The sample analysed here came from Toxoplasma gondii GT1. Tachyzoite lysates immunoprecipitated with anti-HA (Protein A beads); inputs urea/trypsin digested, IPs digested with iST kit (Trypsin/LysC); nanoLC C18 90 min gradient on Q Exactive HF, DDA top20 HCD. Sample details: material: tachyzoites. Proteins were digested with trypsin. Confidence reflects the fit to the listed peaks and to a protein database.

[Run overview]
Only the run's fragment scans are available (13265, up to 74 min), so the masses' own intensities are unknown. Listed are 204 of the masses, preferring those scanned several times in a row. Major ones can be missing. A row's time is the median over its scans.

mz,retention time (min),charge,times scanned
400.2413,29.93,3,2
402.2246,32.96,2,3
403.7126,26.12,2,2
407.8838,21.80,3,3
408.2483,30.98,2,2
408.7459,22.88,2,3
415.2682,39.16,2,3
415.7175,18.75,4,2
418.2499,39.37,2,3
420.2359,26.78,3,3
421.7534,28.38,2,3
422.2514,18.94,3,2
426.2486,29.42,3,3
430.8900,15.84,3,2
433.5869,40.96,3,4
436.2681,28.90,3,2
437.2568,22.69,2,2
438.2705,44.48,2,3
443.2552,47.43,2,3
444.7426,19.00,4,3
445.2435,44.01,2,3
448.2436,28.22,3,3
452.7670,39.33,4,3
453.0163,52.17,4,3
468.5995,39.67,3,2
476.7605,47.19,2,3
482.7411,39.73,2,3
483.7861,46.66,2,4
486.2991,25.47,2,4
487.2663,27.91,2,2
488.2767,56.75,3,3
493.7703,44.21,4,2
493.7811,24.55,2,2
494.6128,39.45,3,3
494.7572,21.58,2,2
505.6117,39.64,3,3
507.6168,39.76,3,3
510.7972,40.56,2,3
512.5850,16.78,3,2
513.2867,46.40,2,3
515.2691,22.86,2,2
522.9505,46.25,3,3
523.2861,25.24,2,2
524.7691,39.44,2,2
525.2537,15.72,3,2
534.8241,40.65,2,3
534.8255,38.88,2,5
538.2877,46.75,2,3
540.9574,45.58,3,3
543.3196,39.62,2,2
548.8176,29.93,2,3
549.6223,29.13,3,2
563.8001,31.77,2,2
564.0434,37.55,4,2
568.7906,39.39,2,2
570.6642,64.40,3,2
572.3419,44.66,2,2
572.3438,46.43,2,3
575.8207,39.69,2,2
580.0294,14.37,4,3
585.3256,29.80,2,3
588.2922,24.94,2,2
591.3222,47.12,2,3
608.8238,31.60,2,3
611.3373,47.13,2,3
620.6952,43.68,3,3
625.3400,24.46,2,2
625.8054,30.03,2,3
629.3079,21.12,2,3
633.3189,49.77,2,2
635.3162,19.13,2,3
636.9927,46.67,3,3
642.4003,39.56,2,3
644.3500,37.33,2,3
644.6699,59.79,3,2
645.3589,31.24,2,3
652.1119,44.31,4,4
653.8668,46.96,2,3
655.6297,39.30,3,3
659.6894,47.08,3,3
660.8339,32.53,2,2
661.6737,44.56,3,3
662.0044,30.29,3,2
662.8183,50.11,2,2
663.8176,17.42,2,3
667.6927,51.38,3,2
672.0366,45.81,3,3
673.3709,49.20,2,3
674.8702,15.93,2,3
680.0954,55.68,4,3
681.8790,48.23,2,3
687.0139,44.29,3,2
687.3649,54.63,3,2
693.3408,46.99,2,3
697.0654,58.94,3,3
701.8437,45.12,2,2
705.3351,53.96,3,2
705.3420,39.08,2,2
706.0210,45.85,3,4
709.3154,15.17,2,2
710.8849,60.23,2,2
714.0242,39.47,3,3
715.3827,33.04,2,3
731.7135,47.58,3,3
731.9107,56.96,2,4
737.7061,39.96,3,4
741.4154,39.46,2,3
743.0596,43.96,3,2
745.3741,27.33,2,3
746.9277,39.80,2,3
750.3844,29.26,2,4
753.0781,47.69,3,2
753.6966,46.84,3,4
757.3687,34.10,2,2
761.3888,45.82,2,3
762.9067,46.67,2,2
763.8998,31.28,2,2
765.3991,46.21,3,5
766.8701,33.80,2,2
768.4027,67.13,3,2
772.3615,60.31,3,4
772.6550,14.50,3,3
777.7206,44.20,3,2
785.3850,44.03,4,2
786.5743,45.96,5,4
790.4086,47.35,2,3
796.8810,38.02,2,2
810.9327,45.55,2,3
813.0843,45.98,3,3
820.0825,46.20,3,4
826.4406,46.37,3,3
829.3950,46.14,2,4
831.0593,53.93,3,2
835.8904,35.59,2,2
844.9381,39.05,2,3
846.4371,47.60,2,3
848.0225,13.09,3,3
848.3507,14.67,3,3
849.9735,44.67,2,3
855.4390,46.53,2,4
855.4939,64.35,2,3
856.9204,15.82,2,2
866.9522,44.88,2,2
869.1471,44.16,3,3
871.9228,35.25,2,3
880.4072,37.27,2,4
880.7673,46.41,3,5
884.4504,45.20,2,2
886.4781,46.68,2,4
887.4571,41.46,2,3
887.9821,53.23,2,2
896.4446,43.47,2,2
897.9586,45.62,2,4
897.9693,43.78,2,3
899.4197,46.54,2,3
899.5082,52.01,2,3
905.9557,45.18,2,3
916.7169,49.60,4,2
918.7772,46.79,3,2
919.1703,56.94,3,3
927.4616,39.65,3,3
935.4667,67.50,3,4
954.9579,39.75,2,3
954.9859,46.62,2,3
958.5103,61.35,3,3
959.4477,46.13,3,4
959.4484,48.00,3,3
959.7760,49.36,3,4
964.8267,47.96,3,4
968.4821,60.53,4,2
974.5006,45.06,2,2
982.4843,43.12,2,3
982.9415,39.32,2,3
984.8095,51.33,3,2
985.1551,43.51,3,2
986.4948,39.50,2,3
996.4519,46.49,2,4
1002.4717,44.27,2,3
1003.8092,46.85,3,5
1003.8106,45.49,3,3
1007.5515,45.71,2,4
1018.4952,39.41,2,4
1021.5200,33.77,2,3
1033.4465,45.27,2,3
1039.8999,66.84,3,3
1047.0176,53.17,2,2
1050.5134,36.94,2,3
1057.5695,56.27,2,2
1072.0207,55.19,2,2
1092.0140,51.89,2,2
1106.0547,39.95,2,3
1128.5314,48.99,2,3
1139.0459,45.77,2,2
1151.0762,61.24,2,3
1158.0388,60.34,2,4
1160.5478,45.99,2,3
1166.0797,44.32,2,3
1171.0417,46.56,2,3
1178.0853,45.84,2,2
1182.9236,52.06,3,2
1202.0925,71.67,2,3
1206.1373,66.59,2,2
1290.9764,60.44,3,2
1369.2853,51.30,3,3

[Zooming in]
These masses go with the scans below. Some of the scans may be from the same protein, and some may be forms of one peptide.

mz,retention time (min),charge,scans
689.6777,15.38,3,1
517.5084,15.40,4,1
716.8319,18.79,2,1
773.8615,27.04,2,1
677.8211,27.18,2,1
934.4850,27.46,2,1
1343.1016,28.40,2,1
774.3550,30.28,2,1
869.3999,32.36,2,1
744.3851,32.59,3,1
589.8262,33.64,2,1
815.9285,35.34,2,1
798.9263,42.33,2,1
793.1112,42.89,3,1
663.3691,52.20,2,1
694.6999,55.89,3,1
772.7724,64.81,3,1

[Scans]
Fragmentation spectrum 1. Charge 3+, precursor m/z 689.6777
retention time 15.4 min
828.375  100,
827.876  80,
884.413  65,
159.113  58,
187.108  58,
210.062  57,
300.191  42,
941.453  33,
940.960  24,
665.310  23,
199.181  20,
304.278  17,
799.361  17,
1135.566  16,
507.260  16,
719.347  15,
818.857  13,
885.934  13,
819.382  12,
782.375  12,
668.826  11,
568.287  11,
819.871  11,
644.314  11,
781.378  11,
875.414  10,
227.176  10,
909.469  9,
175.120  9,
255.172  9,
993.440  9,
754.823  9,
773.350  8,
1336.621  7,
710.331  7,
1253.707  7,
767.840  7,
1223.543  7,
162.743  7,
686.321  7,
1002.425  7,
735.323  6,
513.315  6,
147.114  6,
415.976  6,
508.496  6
Assignments:
  147.11 y1
  507.26 y4
  644.31 y5
  781.38 y6
  909.47 y7
  1135.57 y9
  568.29 y9^2
  1336.62 y12
  668.83 y12^2
  719.35 y13^2
  799.36 y14^2
  827.88 y15^2
  884.41 y16^2
  940.96 y17^2
  187.11 b2
  300.19 b3
  710.33 y13-18^2
  818.86 y15-18^2
  875.41 y16-18^2
  159.11 a2
  199.18 internal-II-28
  227.18 internal-II
  828.38 y15^2 13C
Matches:
- SVIIGC(+57.02)TGGSPEKHHC(+57.02)TVK, 99%

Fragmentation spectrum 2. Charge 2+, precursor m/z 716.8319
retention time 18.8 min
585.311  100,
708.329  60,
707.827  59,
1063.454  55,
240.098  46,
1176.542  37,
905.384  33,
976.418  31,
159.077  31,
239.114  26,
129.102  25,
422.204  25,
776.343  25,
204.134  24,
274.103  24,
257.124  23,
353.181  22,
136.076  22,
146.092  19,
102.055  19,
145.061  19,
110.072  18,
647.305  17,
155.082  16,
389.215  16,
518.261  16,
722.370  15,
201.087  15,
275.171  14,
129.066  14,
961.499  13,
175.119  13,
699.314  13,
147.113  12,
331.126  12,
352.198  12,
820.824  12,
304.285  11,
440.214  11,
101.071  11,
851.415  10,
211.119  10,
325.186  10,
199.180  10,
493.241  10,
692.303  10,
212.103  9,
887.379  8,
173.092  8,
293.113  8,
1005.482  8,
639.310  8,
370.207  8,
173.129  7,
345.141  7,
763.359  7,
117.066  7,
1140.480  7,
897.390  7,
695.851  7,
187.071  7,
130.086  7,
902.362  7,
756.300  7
Assignments:
  147.11 y1
  204.13 y2
  275.17 y3
  389.22 y4
  518.26 y5
  647.31 y6
  776.34 y7
  905.38 y8
  976.42 y9
  1063.45 y10
  1176.54 y11
  257.12 b2
  370.21 b3
  129.10 y1-18
  130.09 y1-17
  887.38 y8-18
  239.11 b2-18
  240.10 b2-17
  352.20 b3-18
  353.18 b3-17
  440.21 b4-17
  639.31 b6-18
  897.39 b8-18
  1140.48 b10-18
  101.07 a1
  707.83 precursor-18^2
  129.07 internal-AG
  159.08 internal-SA
  173.09 internal-AE-28
  201.09 internal-AE
  102.06 immonium E
  708.33 precursor-18^2 13C
Matches:
- QQLSAEEEENAGK, 99%

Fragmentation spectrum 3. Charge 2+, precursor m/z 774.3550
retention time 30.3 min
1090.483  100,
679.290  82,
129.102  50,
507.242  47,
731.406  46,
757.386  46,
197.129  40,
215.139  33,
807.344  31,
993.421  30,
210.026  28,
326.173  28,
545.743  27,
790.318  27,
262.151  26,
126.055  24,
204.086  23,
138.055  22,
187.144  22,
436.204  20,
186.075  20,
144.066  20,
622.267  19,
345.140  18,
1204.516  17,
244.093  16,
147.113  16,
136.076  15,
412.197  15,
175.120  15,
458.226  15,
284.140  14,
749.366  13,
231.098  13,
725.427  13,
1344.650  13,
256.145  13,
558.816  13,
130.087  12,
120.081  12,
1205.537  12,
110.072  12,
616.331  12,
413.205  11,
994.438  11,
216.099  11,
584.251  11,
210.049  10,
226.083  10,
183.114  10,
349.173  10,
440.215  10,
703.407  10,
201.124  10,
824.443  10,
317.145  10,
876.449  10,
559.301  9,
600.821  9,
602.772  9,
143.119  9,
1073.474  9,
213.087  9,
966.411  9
Assignments:
  147.11 y1
  349.17 y3
  436.20 y4
  507.24 y5
  622.27 y6
  679.29 y7
  807.34 y8
  993.42 y9
  1090.48 y10
  545.74 y10^2
  1204.52 y11
  602.77 y11^2
  215.14 b2
  458.23 b4
  129.10 y1-18
  130.09 y1-17
  790.32 y8-17
  197.13 b2-18
  326.17 b3-18
  440.22 b4-18
  187.14 a2
  213.09 internal-TE-18
  216.10 internal-EN-28
  226.08 internal-EN-18
  231.10 internal-TE
  244.09 internal-EN
  256.15 internal-PW-28
  284.14 internal-PW
  345.14 internal-TEN
  412.20 internal-PWQ
  584.25 internal-PWQGN(+0.98)
Matches:
- LTENPWQGN(+0.98)ASSDK, 99%

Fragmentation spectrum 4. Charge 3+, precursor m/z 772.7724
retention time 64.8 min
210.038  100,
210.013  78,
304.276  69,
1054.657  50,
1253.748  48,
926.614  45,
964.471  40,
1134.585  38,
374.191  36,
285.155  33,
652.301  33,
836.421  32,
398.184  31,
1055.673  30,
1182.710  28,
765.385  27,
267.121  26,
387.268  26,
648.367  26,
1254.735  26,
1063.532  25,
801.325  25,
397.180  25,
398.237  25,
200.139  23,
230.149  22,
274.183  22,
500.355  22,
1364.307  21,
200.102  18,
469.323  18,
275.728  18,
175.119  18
Assignments:
  175.12 y1
  274.18 y2
  387.27 y3
  500.36 y4
  926.61 y8
  1054.66 y9
  1182.71 y10
  1253.75 y11
  652.30 b6
  765.39 b7
  836.42 b8
  964.47 b9
  1063.53 b10
  1134.59 b11
  267.12 b5-18^2
  374.19 b7-18^2
  200.10 internal-AQ
Matches:
- HDVAQTIAQVAQQELIALLVR, 99%

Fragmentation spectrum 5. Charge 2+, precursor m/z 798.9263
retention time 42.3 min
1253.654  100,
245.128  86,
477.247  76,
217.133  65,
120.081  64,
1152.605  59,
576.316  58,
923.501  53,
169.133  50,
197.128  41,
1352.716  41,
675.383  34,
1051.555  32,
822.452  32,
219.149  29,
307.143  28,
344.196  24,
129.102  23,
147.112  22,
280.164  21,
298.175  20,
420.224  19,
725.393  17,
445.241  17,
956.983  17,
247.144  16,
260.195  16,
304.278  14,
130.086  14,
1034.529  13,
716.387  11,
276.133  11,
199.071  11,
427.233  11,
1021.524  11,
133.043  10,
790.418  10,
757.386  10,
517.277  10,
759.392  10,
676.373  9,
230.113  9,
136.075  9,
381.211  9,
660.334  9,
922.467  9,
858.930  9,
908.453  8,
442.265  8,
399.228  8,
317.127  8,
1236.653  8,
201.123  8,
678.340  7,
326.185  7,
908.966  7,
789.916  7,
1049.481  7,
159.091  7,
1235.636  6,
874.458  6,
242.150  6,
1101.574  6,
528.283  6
Assignments:
  147.11 y1
  260.20 y2
  420.22 y3
  477.25 y4
  576.32 y5
  675.38 y6
  822.45 y7
  923.50 y8
  1051.56 y9
  1152.61 y10
  1253.65 y11
  1352.72 y12
  725.39 y13^2
  245.13 b2
  344.20 b3
  445.24 b4
  922.47 b8
  1021.52 b9
  129.10 y1-18
  130.09 y1-17
  1034.53 y9-17
  517.28 y9-18^2
  1235.64 y11-18
  716.39 y13-18^2
  326.19 b3-18
  427.23 b4-18
  528.28 b5-18
  757.39 b7-18
  217.13 a2
  789.92 precursor-18^2
  790.42 precursor-17^2
  169.13 internal-PV-28
  197.13 internal-PV
  201.12 internal-VT
  219.15 internal-FV-28
  230.11 internal-TQ
  247.14 internal-FV
  280.16 internal-PVT-18
  298.18 internal-PVT
  317.13 internal-VGC(+57.02)
  120.08 immonium F
  133.04 immonium C(cam)
Matches:
- FPVTTQTFVVGC(+57.02)IK, 99%

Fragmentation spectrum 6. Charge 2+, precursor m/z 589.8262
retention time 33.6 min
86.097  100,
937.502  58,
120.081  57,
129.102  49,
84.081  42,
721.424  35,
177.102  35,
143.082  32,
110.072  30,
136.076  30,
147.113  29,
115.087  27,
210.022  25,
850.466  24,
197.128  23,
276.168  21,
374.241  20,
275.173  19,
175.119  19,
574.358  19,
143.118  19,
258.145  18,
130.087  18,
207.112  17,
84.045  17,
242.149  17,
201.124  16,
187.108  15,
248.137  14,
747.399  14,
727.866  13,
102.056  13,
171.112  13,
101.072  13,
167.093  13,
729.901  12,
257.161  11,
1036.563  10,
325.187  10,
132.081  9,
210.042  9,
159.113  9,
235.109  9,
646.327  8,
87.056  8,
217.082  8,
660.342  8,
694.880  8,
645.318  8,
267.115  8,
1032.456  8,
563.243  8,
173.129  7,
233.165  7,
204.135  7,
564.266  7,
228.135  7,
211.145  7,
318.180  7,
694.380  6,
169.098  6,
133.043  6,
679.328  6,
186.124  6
Assignments:
  147.11 y1
  275.17 y2
  374.24 y3
  574.36 y5
  721.42 y6
  850.47 y7
  937.50 y8
  1036.56 y9
  143.08 b2
  242.15 b3
  129.10 y1-18
  130.09 y1-17
  257.16 y2-18
  258.15 y2-17
  115.09 a2
  143.12 internal-AV-28
  159.11 internal-VS-28
  169.10 internal-VS-18
  171.11 internal-AV
  173.13 internal-SL-28
  187.11 internal-VS
  201.12 internal-SL
  207.11 internal-FS-28
  217.08 internal-SE
  228.14 internal-VQ
  235.11 internal-FS
  84.05 immonium E-18
  84.08 immonium K-17
  86.10 immonium L/I
  101.07 immonium Q
  102.06 immonium E
  120.08 immonium F
Matches:
- AAVSEFSLVQK, 99%

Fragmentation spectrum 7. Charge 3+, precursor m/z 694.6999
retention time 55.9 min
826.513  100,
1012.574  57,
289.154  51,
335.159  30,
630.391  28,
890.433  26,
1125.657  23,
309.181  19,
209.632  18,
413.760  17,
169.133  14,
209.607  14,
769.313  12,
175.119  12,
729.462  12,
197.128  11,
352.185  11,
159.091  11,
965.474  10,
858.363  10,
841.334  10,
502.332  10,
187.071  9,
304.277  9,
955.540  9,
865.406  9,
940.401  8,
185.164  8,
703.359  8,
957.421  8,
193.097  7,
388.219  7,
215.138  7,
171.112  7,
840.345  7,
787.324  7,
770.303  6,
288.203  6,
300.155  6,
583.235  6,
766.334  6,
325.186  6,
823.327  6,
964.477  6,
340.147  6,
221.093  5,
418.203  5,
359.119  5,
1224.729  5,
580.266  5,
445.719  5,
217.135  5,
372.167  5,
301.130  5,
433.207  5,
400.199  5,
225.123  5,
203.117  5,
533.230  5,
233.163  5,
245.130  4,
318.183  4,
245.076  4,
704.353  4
Assignments:
  175.12 y1
  288.20 y2
  502.33 y4
  630.39 y5
  729.46 y6
  826.51 y7
  413.76 y7^2
  1012.57 y9
  1125.66 y10
  1224.73 y11
  787.32 b6
  858.36 b7
  957.42 b8
  225.12 b2-18
  340.15 b3-18
  583.24 b5-18
  769.31 b6-18
  770.30 b6-17
  840.35 b7-18
  841.33 b7-17
  940.40 b8-17
  215.14 a2
  169.13 internal-PV-28
  171.11 internal-AV
  187.07 internal-GE
  197.13 internal-PV
  245.08 internal-DE
  300.16 internal-LGE
  301.13 internal-NW
  325.19 internal-PVQ
  359.12 internal-DEN
  372.17 internal-NWA
  159.09 immonium W
Matches:
- ELDENWAVLGEPVQTLLR, 99%

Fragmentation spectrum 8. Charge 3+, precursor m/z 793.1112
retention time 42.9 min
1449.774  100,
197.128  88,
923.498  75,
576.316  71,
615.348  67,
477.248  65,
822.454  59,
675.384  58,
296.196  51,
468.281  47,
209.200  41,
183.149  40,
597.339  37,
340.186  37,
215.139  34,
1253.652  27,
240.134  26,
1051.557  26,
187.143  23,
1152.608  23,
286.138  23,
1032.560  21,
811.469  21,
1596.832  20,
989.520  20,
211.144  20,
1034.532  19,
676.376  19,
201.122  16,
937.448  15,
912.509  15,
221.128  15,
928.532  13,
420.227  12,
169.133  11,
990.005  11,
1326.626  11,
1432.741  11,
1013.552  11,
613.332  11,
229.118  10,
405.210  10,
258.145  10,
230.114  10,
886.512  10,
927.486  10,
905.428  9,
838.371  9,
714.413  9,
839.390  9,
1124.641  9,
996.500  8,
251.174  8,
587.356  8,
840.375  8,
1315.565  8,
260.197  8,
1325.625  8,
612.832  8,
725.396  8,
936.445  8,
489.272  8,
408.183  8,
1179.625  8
Compared with scan 5, this peptide measures about 780.47 Da heavier. Recurring here: scan 5's y5, y6, y7, y8, y9, y10, y11 and y13^2.
Assignments:
  260.20 y2
  420.23 y3
  477.25 y4
  576.32 y5
  675.38 y6
  822.45 y7
  923.50 y8
  1051.56 y9
  1152.61 y10
  1253.65 y11
  1449.77 y13
  725.40 y13^2
  1596.83 y14
  927.49 y16^2
  1032.56 y18^2
  215.14 b2
  1034.53 y9-17
  1432.74 y13-17
  197.13 b2-18
  296.20 b3-18
  187.14 a2
  183.15 internal-PI-28
  201.12 internal-TV
  211.14 internal-PI
  230.11 internal-TQ
  240.13 internal-EK-18
  258.15 internal-EK
  340.19 internal-PIE
  405.21 internal-EKF
  468.28 internal-PIEK
  615.35 internal-PIEKF
Matches:
- LTVPIEKFPVTTQTFVVGC(+57.02)IK, 99%

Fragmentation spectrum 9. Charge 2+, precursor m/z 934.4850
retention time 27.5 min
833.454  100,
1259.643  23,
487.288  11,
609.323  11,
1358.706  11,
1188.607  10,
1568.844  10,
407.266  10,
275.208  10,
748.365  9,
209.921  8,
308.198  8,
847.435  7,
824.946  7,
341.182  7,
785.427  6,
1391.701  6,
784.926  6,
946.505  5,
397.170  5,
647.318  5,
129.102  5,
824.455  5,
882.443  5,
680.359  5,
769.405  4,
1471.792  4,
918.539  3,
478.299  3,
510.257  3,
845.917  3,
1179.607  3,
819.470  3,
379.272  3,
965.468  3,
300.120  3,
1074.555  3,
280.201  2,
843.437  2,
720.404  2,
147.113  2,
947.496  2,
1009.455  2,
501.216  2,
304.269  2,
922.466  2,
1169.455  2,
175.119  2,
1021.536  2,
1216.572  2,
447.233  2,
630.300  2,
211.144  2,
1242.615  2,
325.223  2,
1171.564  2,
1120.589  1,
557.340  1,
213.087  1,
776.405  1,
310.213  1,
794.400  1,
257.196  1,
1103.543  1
Assignments:
  147.11 y1
  275.21 y2
  487.29 y4
  647.32 y5
  748.37 y6
  847.44 y7
  946.51 y8
  1074.56 y9
  1188.61 y10
  1259.64 y11
  1358.71 y12
  1471.79 y13
  1568.84 y14
  784.93 y14^2
  833.45 y15^2
  300.12 b3
  397.17 b4
  510.26 b5
  609.32 b6
  680.36 b7
  794.40 b8
  922.47 b9
  1021.54 b10
  1120.59 b11
  129.10 y1-18
  257.20 y2-18
  630.30 y5-17
  1171.56 y10-17
  1242.62 y11-17
  824.46 y15-18^2
  824.95 y15-17^2
  882.44 y16-17^2
  211.14 internal-PL
  213.09 internal-DP
  308.20 internal-PPL
  310.21 internal-PLV
  341.18 internal-PDK
  407.27 internal-PPLV
  478.30 internal-PPLVA
  501.22 internal-C(+57.02)PDK
  785.43 y14^2 13C
Matches:
- SDPPLVANQVVTC(+57.02)PDKK, 99%

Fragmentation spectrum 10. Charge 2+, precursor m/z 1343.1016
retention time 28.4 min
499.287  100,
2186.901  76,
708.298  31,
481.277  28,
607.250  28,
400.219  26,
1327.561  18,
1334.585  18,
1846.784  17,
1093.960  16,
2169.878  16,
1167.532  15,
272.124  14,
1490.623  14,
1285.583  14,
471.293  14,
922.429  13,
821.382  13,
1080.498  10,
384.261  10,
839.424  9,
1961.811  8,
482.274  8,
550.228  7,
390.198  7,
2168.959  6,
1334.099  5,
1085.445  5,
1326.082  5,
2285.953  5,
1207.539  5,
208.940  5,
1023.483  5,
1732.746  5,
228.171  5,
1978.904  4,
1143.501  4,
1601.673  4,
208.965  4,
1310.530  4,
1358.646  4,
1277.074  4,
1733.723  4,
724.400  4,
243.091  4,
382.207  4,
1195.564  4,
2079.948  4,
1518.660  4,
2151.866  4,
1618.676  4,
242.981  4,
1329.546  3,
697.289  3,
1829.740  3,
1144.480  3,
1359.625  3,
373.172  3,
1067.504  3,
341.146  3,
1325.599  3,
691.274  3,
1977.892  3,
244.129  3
Assignments:
  390.20 y3
  550.23 y4
  607.25 y5
  708.30 y6
  821.38 y7
  922.43 y8
  1023.48 y9
  1080.50 y10
  1167.53 y11
  1327.56 y12
  1490.62 y13
  1618.68 y14
  1846.78 y16
  1961.81 y17
  2186.90 y19
  1093.96 y19^2
  2285.95 y20
  1143.50 y20^2
  1207.54 y21^2
  1285.58 y23^2
  272.12 b3
  400.22 b4
  499.29 b5
  724.40 b7
  839.42 b8
  1067.50 b10
  1195.56 b11
  1358.65 b12
  1518.66 b13
  1977.89 b18
  373.17 y3-17
  691.27 y6-17
  1310.53 y12-17
  1601.67 y14-17
  1829.74 y16-17
  2169.88 y19-17
  1085.45 y19-17^2
  1277.07 y23-17^2
  382.21 b4-18
  481.28 b5-18
  244.13 a3
  471.29 a5
  1334.10 precursor-18^2
  1334.59 precursor-17^2
  228.17 internal-VK
  341.15 internal-PQD
  384.26 internal-GVKV
  697.29 internal-PQDNNQ
  1978.90 b18 13C
Matches:
- DGVKVPQDNNQYC(+57.02)SGTTLTGC(+57.02)NEK, 99%

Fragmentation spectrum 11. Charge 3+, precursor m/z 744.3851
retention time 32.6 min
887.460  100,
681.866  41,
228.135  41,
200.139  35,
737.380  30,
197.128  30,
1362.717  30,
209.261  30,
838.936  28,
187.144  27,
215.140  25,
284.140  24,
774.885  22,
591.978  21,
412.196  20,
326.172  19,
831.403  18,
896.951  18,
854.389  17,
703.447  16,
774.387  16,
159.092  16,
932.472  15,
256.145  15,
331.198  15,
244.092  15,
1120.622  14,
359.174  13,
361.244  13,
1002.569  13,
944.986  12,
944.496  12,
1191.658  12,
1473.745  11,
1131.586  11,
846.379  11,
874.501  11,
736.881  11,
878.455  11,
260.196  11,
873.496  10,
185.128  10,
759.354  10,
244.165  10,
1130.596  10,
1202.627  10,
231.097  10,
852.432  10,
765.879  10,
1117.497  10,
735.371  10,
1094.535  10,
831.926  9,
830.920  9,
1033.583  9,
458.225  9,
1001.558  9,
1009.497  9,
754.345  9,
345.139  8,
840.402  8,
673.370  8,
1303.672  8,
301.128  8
Compared with scan 3, the neutral mass is about 683.44 Da heavier. Shared peaks include scan 3's b2 and b4. Shifted by that mass, divided by the ion's charge: scan 3's y7 to 1362.72 (y14 here), y10^2 to 887.46 (y17^2 here).
Assignments:
  260.20 y2
  361.24 y3
  1033.58 y10
  1120.62 y11
  1191.66 y12
  1362.72 y14
  681.87 y14^2
  838.94 y16^2
  887.46 y17^2
  215.14 b2
  458.23 b4
  1473.75 y15-17
  736.88 y15-18^2
  737.38 y15-17^2
  878.46 y17-18^2
  197.13 b2-18
  326.17 b3-18
  187.14 a2
  231.10 internal-TE
  244.09 internal-EN
  256.15 internal-PW-28
  284.14 internal-PW
  345.14 internal-TEN
  412.20 internal-PWQ
  159.09 immonium W
Matches:
- LTENPWQGNASSDKGATLTIK, 99%

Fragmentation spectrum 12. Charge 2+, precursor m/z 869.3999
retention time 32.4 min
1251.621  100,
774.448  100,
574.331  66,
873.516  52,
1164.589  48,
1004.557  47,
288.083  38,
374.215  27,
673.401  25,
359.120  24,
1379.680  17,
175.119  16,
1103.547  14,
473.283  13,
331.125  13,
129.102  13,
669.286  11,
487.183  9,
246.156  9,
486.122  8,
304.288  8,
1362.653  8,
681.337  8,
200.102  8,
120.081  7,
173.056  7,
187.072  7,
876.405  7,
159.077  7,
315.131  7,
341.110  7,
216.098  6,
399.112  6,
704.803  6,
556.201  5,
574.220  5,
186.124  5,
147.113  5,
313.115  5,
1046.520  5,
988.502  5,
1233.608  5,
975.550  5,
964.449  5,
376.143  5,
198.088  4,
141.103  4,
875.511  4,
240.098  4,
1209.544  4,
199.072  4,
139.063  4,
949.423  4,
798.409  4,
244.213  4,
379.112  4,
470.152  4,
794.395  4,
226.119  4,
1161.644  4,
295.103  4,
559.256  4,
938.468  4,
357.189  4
Assignments:
  175.12 y1
  246.16 y2
  374.22 y3
  473.28 y4
  574.33 y5
  673.40 y6
  774.45 y7
  873.52 y8
  1004.56 y9
  1164.59 y10
  1251.62 y11
  1379.68 y12
  173.06 b2
  288.08 b3
  359.12 b4
  487.18 b5
  357.19 y3-17
  1233.61 y11-18
  1362.65 y12-17
  681.34 y12-18^2
  341.11 b4-18
  470.15 b5-17
  556.20 b6-18
  331.13 a4
  159.08 internal-DA-28
  187.07 internal-DA
  198.09 internal-QS-18
  200.10 internal-AQ
  216.10 internal-QS
  315.13 internal-DAQ
  379.11 internal-SC(+57.02)M
Matches:
- GDDAQSC(+57.02)MVTVTVQAR, 99%

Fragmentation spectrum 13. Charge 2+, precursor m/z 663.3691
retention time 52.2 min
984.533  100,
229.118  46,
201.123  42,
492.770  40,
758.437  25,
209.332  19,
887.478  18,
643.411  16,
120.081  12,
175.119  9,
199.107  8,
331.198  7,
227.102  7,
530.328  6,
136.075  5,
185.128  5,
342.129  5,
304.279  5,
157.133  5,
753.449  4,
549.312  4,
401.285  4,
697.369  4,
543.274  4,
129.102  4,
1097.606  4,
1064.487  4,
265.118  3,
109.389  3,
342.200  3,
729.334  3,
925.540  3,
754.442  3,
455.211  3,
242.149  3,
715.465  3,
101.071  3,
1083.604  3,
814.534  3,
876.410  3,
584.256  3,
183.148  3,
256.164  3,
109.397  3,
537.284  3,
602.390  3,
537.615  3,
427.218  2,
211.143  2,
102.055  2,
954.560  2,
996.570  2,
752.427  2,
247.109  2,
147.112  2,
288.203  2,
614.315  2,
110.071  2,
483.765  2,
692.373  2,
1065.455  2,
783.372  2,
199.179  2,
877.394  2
Assignments:
  175.12 y1
  288.20 y2
  401.29 y3
  530.33 y4
  643.41 y5
  758.44 y6
  887.48 y7
  984.53 y8
  492.77 y8^2
  1097.61 y9
  549.31 y9^2
  229.12 b2
  342.20 b3
  483.77 y8-18^2
  201.12 a2
  183.15 internal-LP-28
  199.11 internal-PE-28
  211.14 internal-LP
  227.10 internal-PE
  342.13 internal-PED
  455.21 internal-LPED
  584.26 internal-PEDLE
  102.06 immonium E
Matches:
- DLLPEDLEILR, 99%

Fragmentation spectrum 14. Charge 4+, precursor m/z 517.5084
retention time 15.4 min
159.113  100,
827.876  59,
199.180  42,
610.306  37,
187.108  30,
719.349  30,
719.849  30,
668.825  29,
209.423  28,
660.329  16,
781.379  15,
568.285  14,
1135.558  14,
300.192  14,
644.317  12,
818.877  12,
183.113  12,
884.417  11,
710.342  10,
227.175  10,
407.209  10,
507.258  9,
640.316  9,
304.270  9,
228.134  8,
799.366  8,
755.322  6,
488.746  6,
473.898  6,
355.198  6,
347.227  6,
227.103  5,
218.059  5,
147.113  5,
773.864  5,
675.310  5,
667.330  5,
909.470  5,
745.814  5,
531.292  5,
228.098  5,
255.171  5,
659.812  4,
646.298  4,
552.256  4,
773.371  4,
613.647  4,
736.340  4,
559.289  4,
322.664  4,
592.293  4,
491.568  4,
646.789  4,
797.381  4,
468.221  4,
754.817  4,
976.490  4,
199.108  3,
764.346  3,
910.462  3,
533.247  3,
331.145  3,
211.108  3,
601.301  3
The same neutral mass as scan 1, at another charge and at about the same time. The peaks in common include scan 1's y7, y9, y9^2, y12^2, y13^2, y14^2, y15^2 and y16^2.
Assignments:
  147.11 y1
  347.23 y3
  507.26 y4
  644.32 y5
  322.66 y5^2
  781.38 y6
  909.47 y7
  1135.56 y9
  568.29 y9^2
  640.32 y11^2
  668.83 y12^2
  719.35 y13^2
  799.37 y14^2
  533.25 y14^3
  827.88 y15^2
  552.26 y15^3
  884.42 y16^2
  187.11 b2
  300.19 b3
  764.35 y6-17
  559.29 y9-18^2
  659.81 y12-18^2
  710.34 y13-18^2
  818.88 y15-18^2
  159.11 a2
  199.11 internal-PE-28
  199.18 internal-II-28
  218.06 internal-GC(+57.02)
  227.10 internal-PE
  227.18 internal-II
  331.15 internal-IGC(+57.02)
  355.20 internal-PEK
  719.85 y13^2 13C
Matches:
- SVIIGC(+57.02)TGGSPEKHHC(+57.02)TVK, 99%

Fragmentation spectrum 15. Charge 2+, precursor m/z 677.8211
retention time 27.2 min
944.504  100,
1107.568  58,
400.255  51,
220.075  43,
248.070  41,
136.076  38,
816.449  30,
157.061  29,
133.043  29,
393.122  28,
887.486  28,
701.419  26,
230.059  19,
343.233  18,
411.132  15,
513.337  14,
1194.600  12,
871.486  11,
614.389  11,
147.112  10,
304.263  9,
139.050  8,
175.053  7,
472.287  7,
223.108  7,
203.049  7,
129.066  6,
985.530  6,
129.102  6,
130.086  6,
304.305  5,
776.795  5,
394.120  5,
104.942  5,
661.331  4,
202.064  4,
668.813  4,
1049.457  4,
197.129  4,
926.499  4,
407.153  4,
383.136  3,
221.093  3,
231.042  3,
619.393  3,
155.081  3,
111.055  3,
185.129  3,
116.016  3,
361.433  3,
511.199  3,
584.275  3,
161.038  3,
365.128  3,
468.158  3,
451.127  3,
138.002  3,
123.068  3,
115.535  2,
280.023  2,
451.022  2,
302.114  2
Assignments:
  147.11 y1
  343.23 y3
  400.26 y4
  513.34 y5
  614.39 y6
  701.42 y7
  816.45 y8
  887.49 y9
  944.50 y10
  1107.57 y11
  1194.60 y12
  248.07 b2
  411.13 b3
  468.16 b4
  129.10 y1-18
  130.09 y1-17
  926.50 y10-18
  230.06 b2-18
  393.12 b3-18
  133.04 a1
  220.08 a2
  383.14 a3
  668.81 precursor-18^2
  129.07 internal-GA
  155.08 internal-GP
  197.13 internal-PV
  221.09 internal-YG
  407.15 internal-YGAD
  136.08 immonium Y
Matches:
- C(+57.02)SYGADSTLGPVK, 99%

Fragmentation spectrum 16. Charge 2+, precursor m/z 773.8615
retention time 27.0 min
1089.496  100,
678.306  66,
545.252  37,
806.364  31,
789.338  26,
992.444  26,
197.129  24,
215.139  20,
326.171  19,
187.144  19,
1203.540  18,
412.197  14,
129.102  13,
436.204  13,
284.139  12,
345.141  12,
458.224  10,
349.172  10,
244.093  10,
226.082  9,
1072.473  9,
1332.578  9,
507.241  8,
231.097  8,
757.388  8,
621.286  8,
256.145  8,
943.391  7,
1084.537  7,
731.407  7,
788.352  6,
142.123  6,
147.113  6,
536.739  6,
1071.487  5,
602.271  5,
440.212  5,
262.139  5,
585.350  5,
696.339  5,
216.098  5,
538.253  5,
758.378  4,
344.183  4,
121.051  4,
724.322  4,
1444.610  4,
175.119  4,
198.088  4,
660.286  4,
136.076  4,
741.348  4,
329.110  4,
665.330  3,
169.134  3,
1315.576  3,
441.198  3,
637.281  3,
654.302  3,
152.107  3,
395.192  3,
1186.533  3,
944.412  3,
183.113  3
Against scan 3, the neutral mass is about 0.99 Da lighter. Recurring here: that scan's b2, b4, y1, y3, y4 and y5. Moved by the same mass: scan 3's y6 to 621.29, y7 to 678.31, y8 to 806.36, y9 to 992.44, y10 to 1089.50.
Assignments:
  147.11 y1
  262.14 y2
  349.17 y3
  436.20 y4
  507.24 y5
  621.29 y6
  678.31 y7
  806.36 y8
  992.44 y9
  1089.50 y10
  545.25 y10^2
  1203.54 y11
  602.27 y11^2
  1332.58 y12
  215.14 b2
  344.18 b3
  458.22 b4
  129.10 y1-18
  788.35 y8-18
  789.34 y8-17
  1071.49 y10-18
  1072.47 y10-17
  536.74 y10-17^2
  197.13 b2-18
  326.17 b3-18
  440.21 b4-18
  441.20 b4-17
  538.25 b5-17
  187.14 a2
  216.10 internal-EN-28
  226.08 internal-EN-18
  231.10 internal-TE
  244.09 internal-EN
  256.15 internal-PW-28
  284.14 internal-PW
  345.14 internal-TEN
  412.20 internal-PWQ
  654.30 internal-PWQGNA
Matches:
- LTENPWQGNASSDK, 99%

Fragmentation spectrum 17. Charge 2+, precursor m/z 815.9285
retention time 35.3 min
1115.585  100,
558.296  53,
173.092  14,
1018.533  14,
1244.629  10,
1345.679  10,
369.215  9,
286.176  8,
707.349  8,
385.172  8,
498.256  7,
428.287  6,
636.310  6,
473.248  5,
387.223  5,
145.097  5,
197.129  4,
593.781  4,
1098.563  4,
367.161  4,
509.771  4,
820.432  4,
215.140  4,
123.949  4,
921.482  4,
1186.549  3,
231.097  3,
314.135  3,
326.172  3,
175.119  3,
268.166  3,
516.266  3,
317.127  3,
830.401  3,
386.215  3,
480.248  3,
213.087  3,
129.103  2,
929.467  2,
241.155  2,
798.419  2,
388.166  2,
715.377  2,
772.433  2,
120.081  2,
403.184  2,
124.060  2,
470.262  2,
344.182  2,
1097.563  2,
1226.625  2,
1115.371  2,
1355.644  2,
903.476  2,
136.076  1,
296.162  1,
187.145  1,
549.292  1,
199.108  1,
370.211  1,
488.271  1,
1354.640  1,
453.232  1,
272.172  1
Assignments:
  175.12 y1
  386.22 y3
  473.25 y4
  636.31 y5
  707.35 y6
  820.43 y7
  921.48 y8
  1018.53 y9
  509.77 y9^2
  1115.59 y10
  558.30 y10^2
  1244.63 y11
  1345.68 y12
  173.09 b2
  286.18 b3
  387.22 b4
  516.27 b5
  903.48 y8-18
  1098.56 y10-17
  549.29 y10-18^2
  1226.63 y11-18
  268.17 b3-18
  369.22 b4-18
  498.26 b5-18
  145.10 a2
  488.27 a5
  187.15 internal-LT-28
  197.13 internal-LT-18
  199.11 internal-PT
  213.09 internal-TE-18
  215.14 internal-LT
  231.10 internal-TE
  296.16 internal-PPT
  326.17 internal-LTE-18
  344.18 internal-LTE
  136.08 immonium Y
Matches:
- TALTEPPTLAYSPNR, 99%

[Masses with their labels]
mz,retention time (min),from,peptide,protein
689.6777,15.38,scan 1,SVIIGC(+57.02)TGGSPEKHHC(+57.02)TVK,Major surface antigen p30 (P13664)
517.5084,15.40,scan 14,SVIIGC(+57.02)TGGSPEKHHC(+57.02)TVK,Major surface antigen p30 (P13664)
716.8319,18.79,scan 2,QQLSAEEEENAGK,Immune mapped protein 2 N-terminal domain-containing protein (A0A125YZ06)
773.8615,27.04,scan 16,LTENPWQGNASSDK,Major surface antigen p30 (P13664)
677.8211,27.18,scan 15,C(+57.02)SYGADSTLGPVK,Major surface antigen p30 (P13664)
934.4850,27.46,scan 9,SDPPLVANQVVTC(+57.02)PDKK,Major surface antigen p30 (P13664)
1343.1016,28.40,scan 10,DGVKVPQDNNQYC(+57.02)SGTTLTGC(+57.02)NEK,Major surface antigen p30 (P13664)
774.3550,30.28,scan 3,LTENPWQGN(+0.98)ASSDK,Major surface antigen p30 (P13664)
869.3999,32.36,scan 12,GDDAQSC(+57.02)MVTVTVQAR,Major surface antigen p30 (P13664)
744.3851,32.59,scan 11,LTENPWQGNASSDKGATLTIK,Major surface antigen p30 (P13664)
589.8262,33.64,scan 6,AAVSEFSLVQK,Adenylosuccinate lyase (S7UXL4)
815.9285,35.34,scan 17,TALTEPPTLAYSPNR,Major surface antigen p30 (P13664)
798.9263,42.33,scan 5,FPVTTQTFVVGC(+57.02)IK,Major surface antigen p30 (P13664)
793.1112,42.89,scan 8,LTVPIEKFPVTTQTFVVGC(+57.02)IK,Major surface antigen p30 (P13664)
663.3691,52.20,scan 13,DLLPEDLEILR,Adenylosuccinate lyase (S7UXL4)
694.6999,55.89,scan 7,ELDENWAVLGEPVQTLLR,Adenylosuccinate lyase (S7UXL4)
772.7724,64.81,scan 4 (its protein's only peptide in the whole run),HDVAQTIAQVAQQELIALLVR,Uncharacterized protein (S7UUJ2) (rests on one peptide)

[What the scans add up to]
- Scans 1, 3, 5, 8, 9, 10, 11, 12, 14, 15, 16 and 17: 10 peptides of Major surface antigen p30 (P13664). These scans cover residues 48-64, 85-99, 143-179, 190-202, 218-241, 250-270 and 280-298 of its 336 residues.
- Scans 6, 7 and 13: 3 peptides of Adenylosuccinate lyase (TGGT1_263190, S7UXL4). These scans cover residues 41-51, 404-421 and 456-466 of its 500 residues.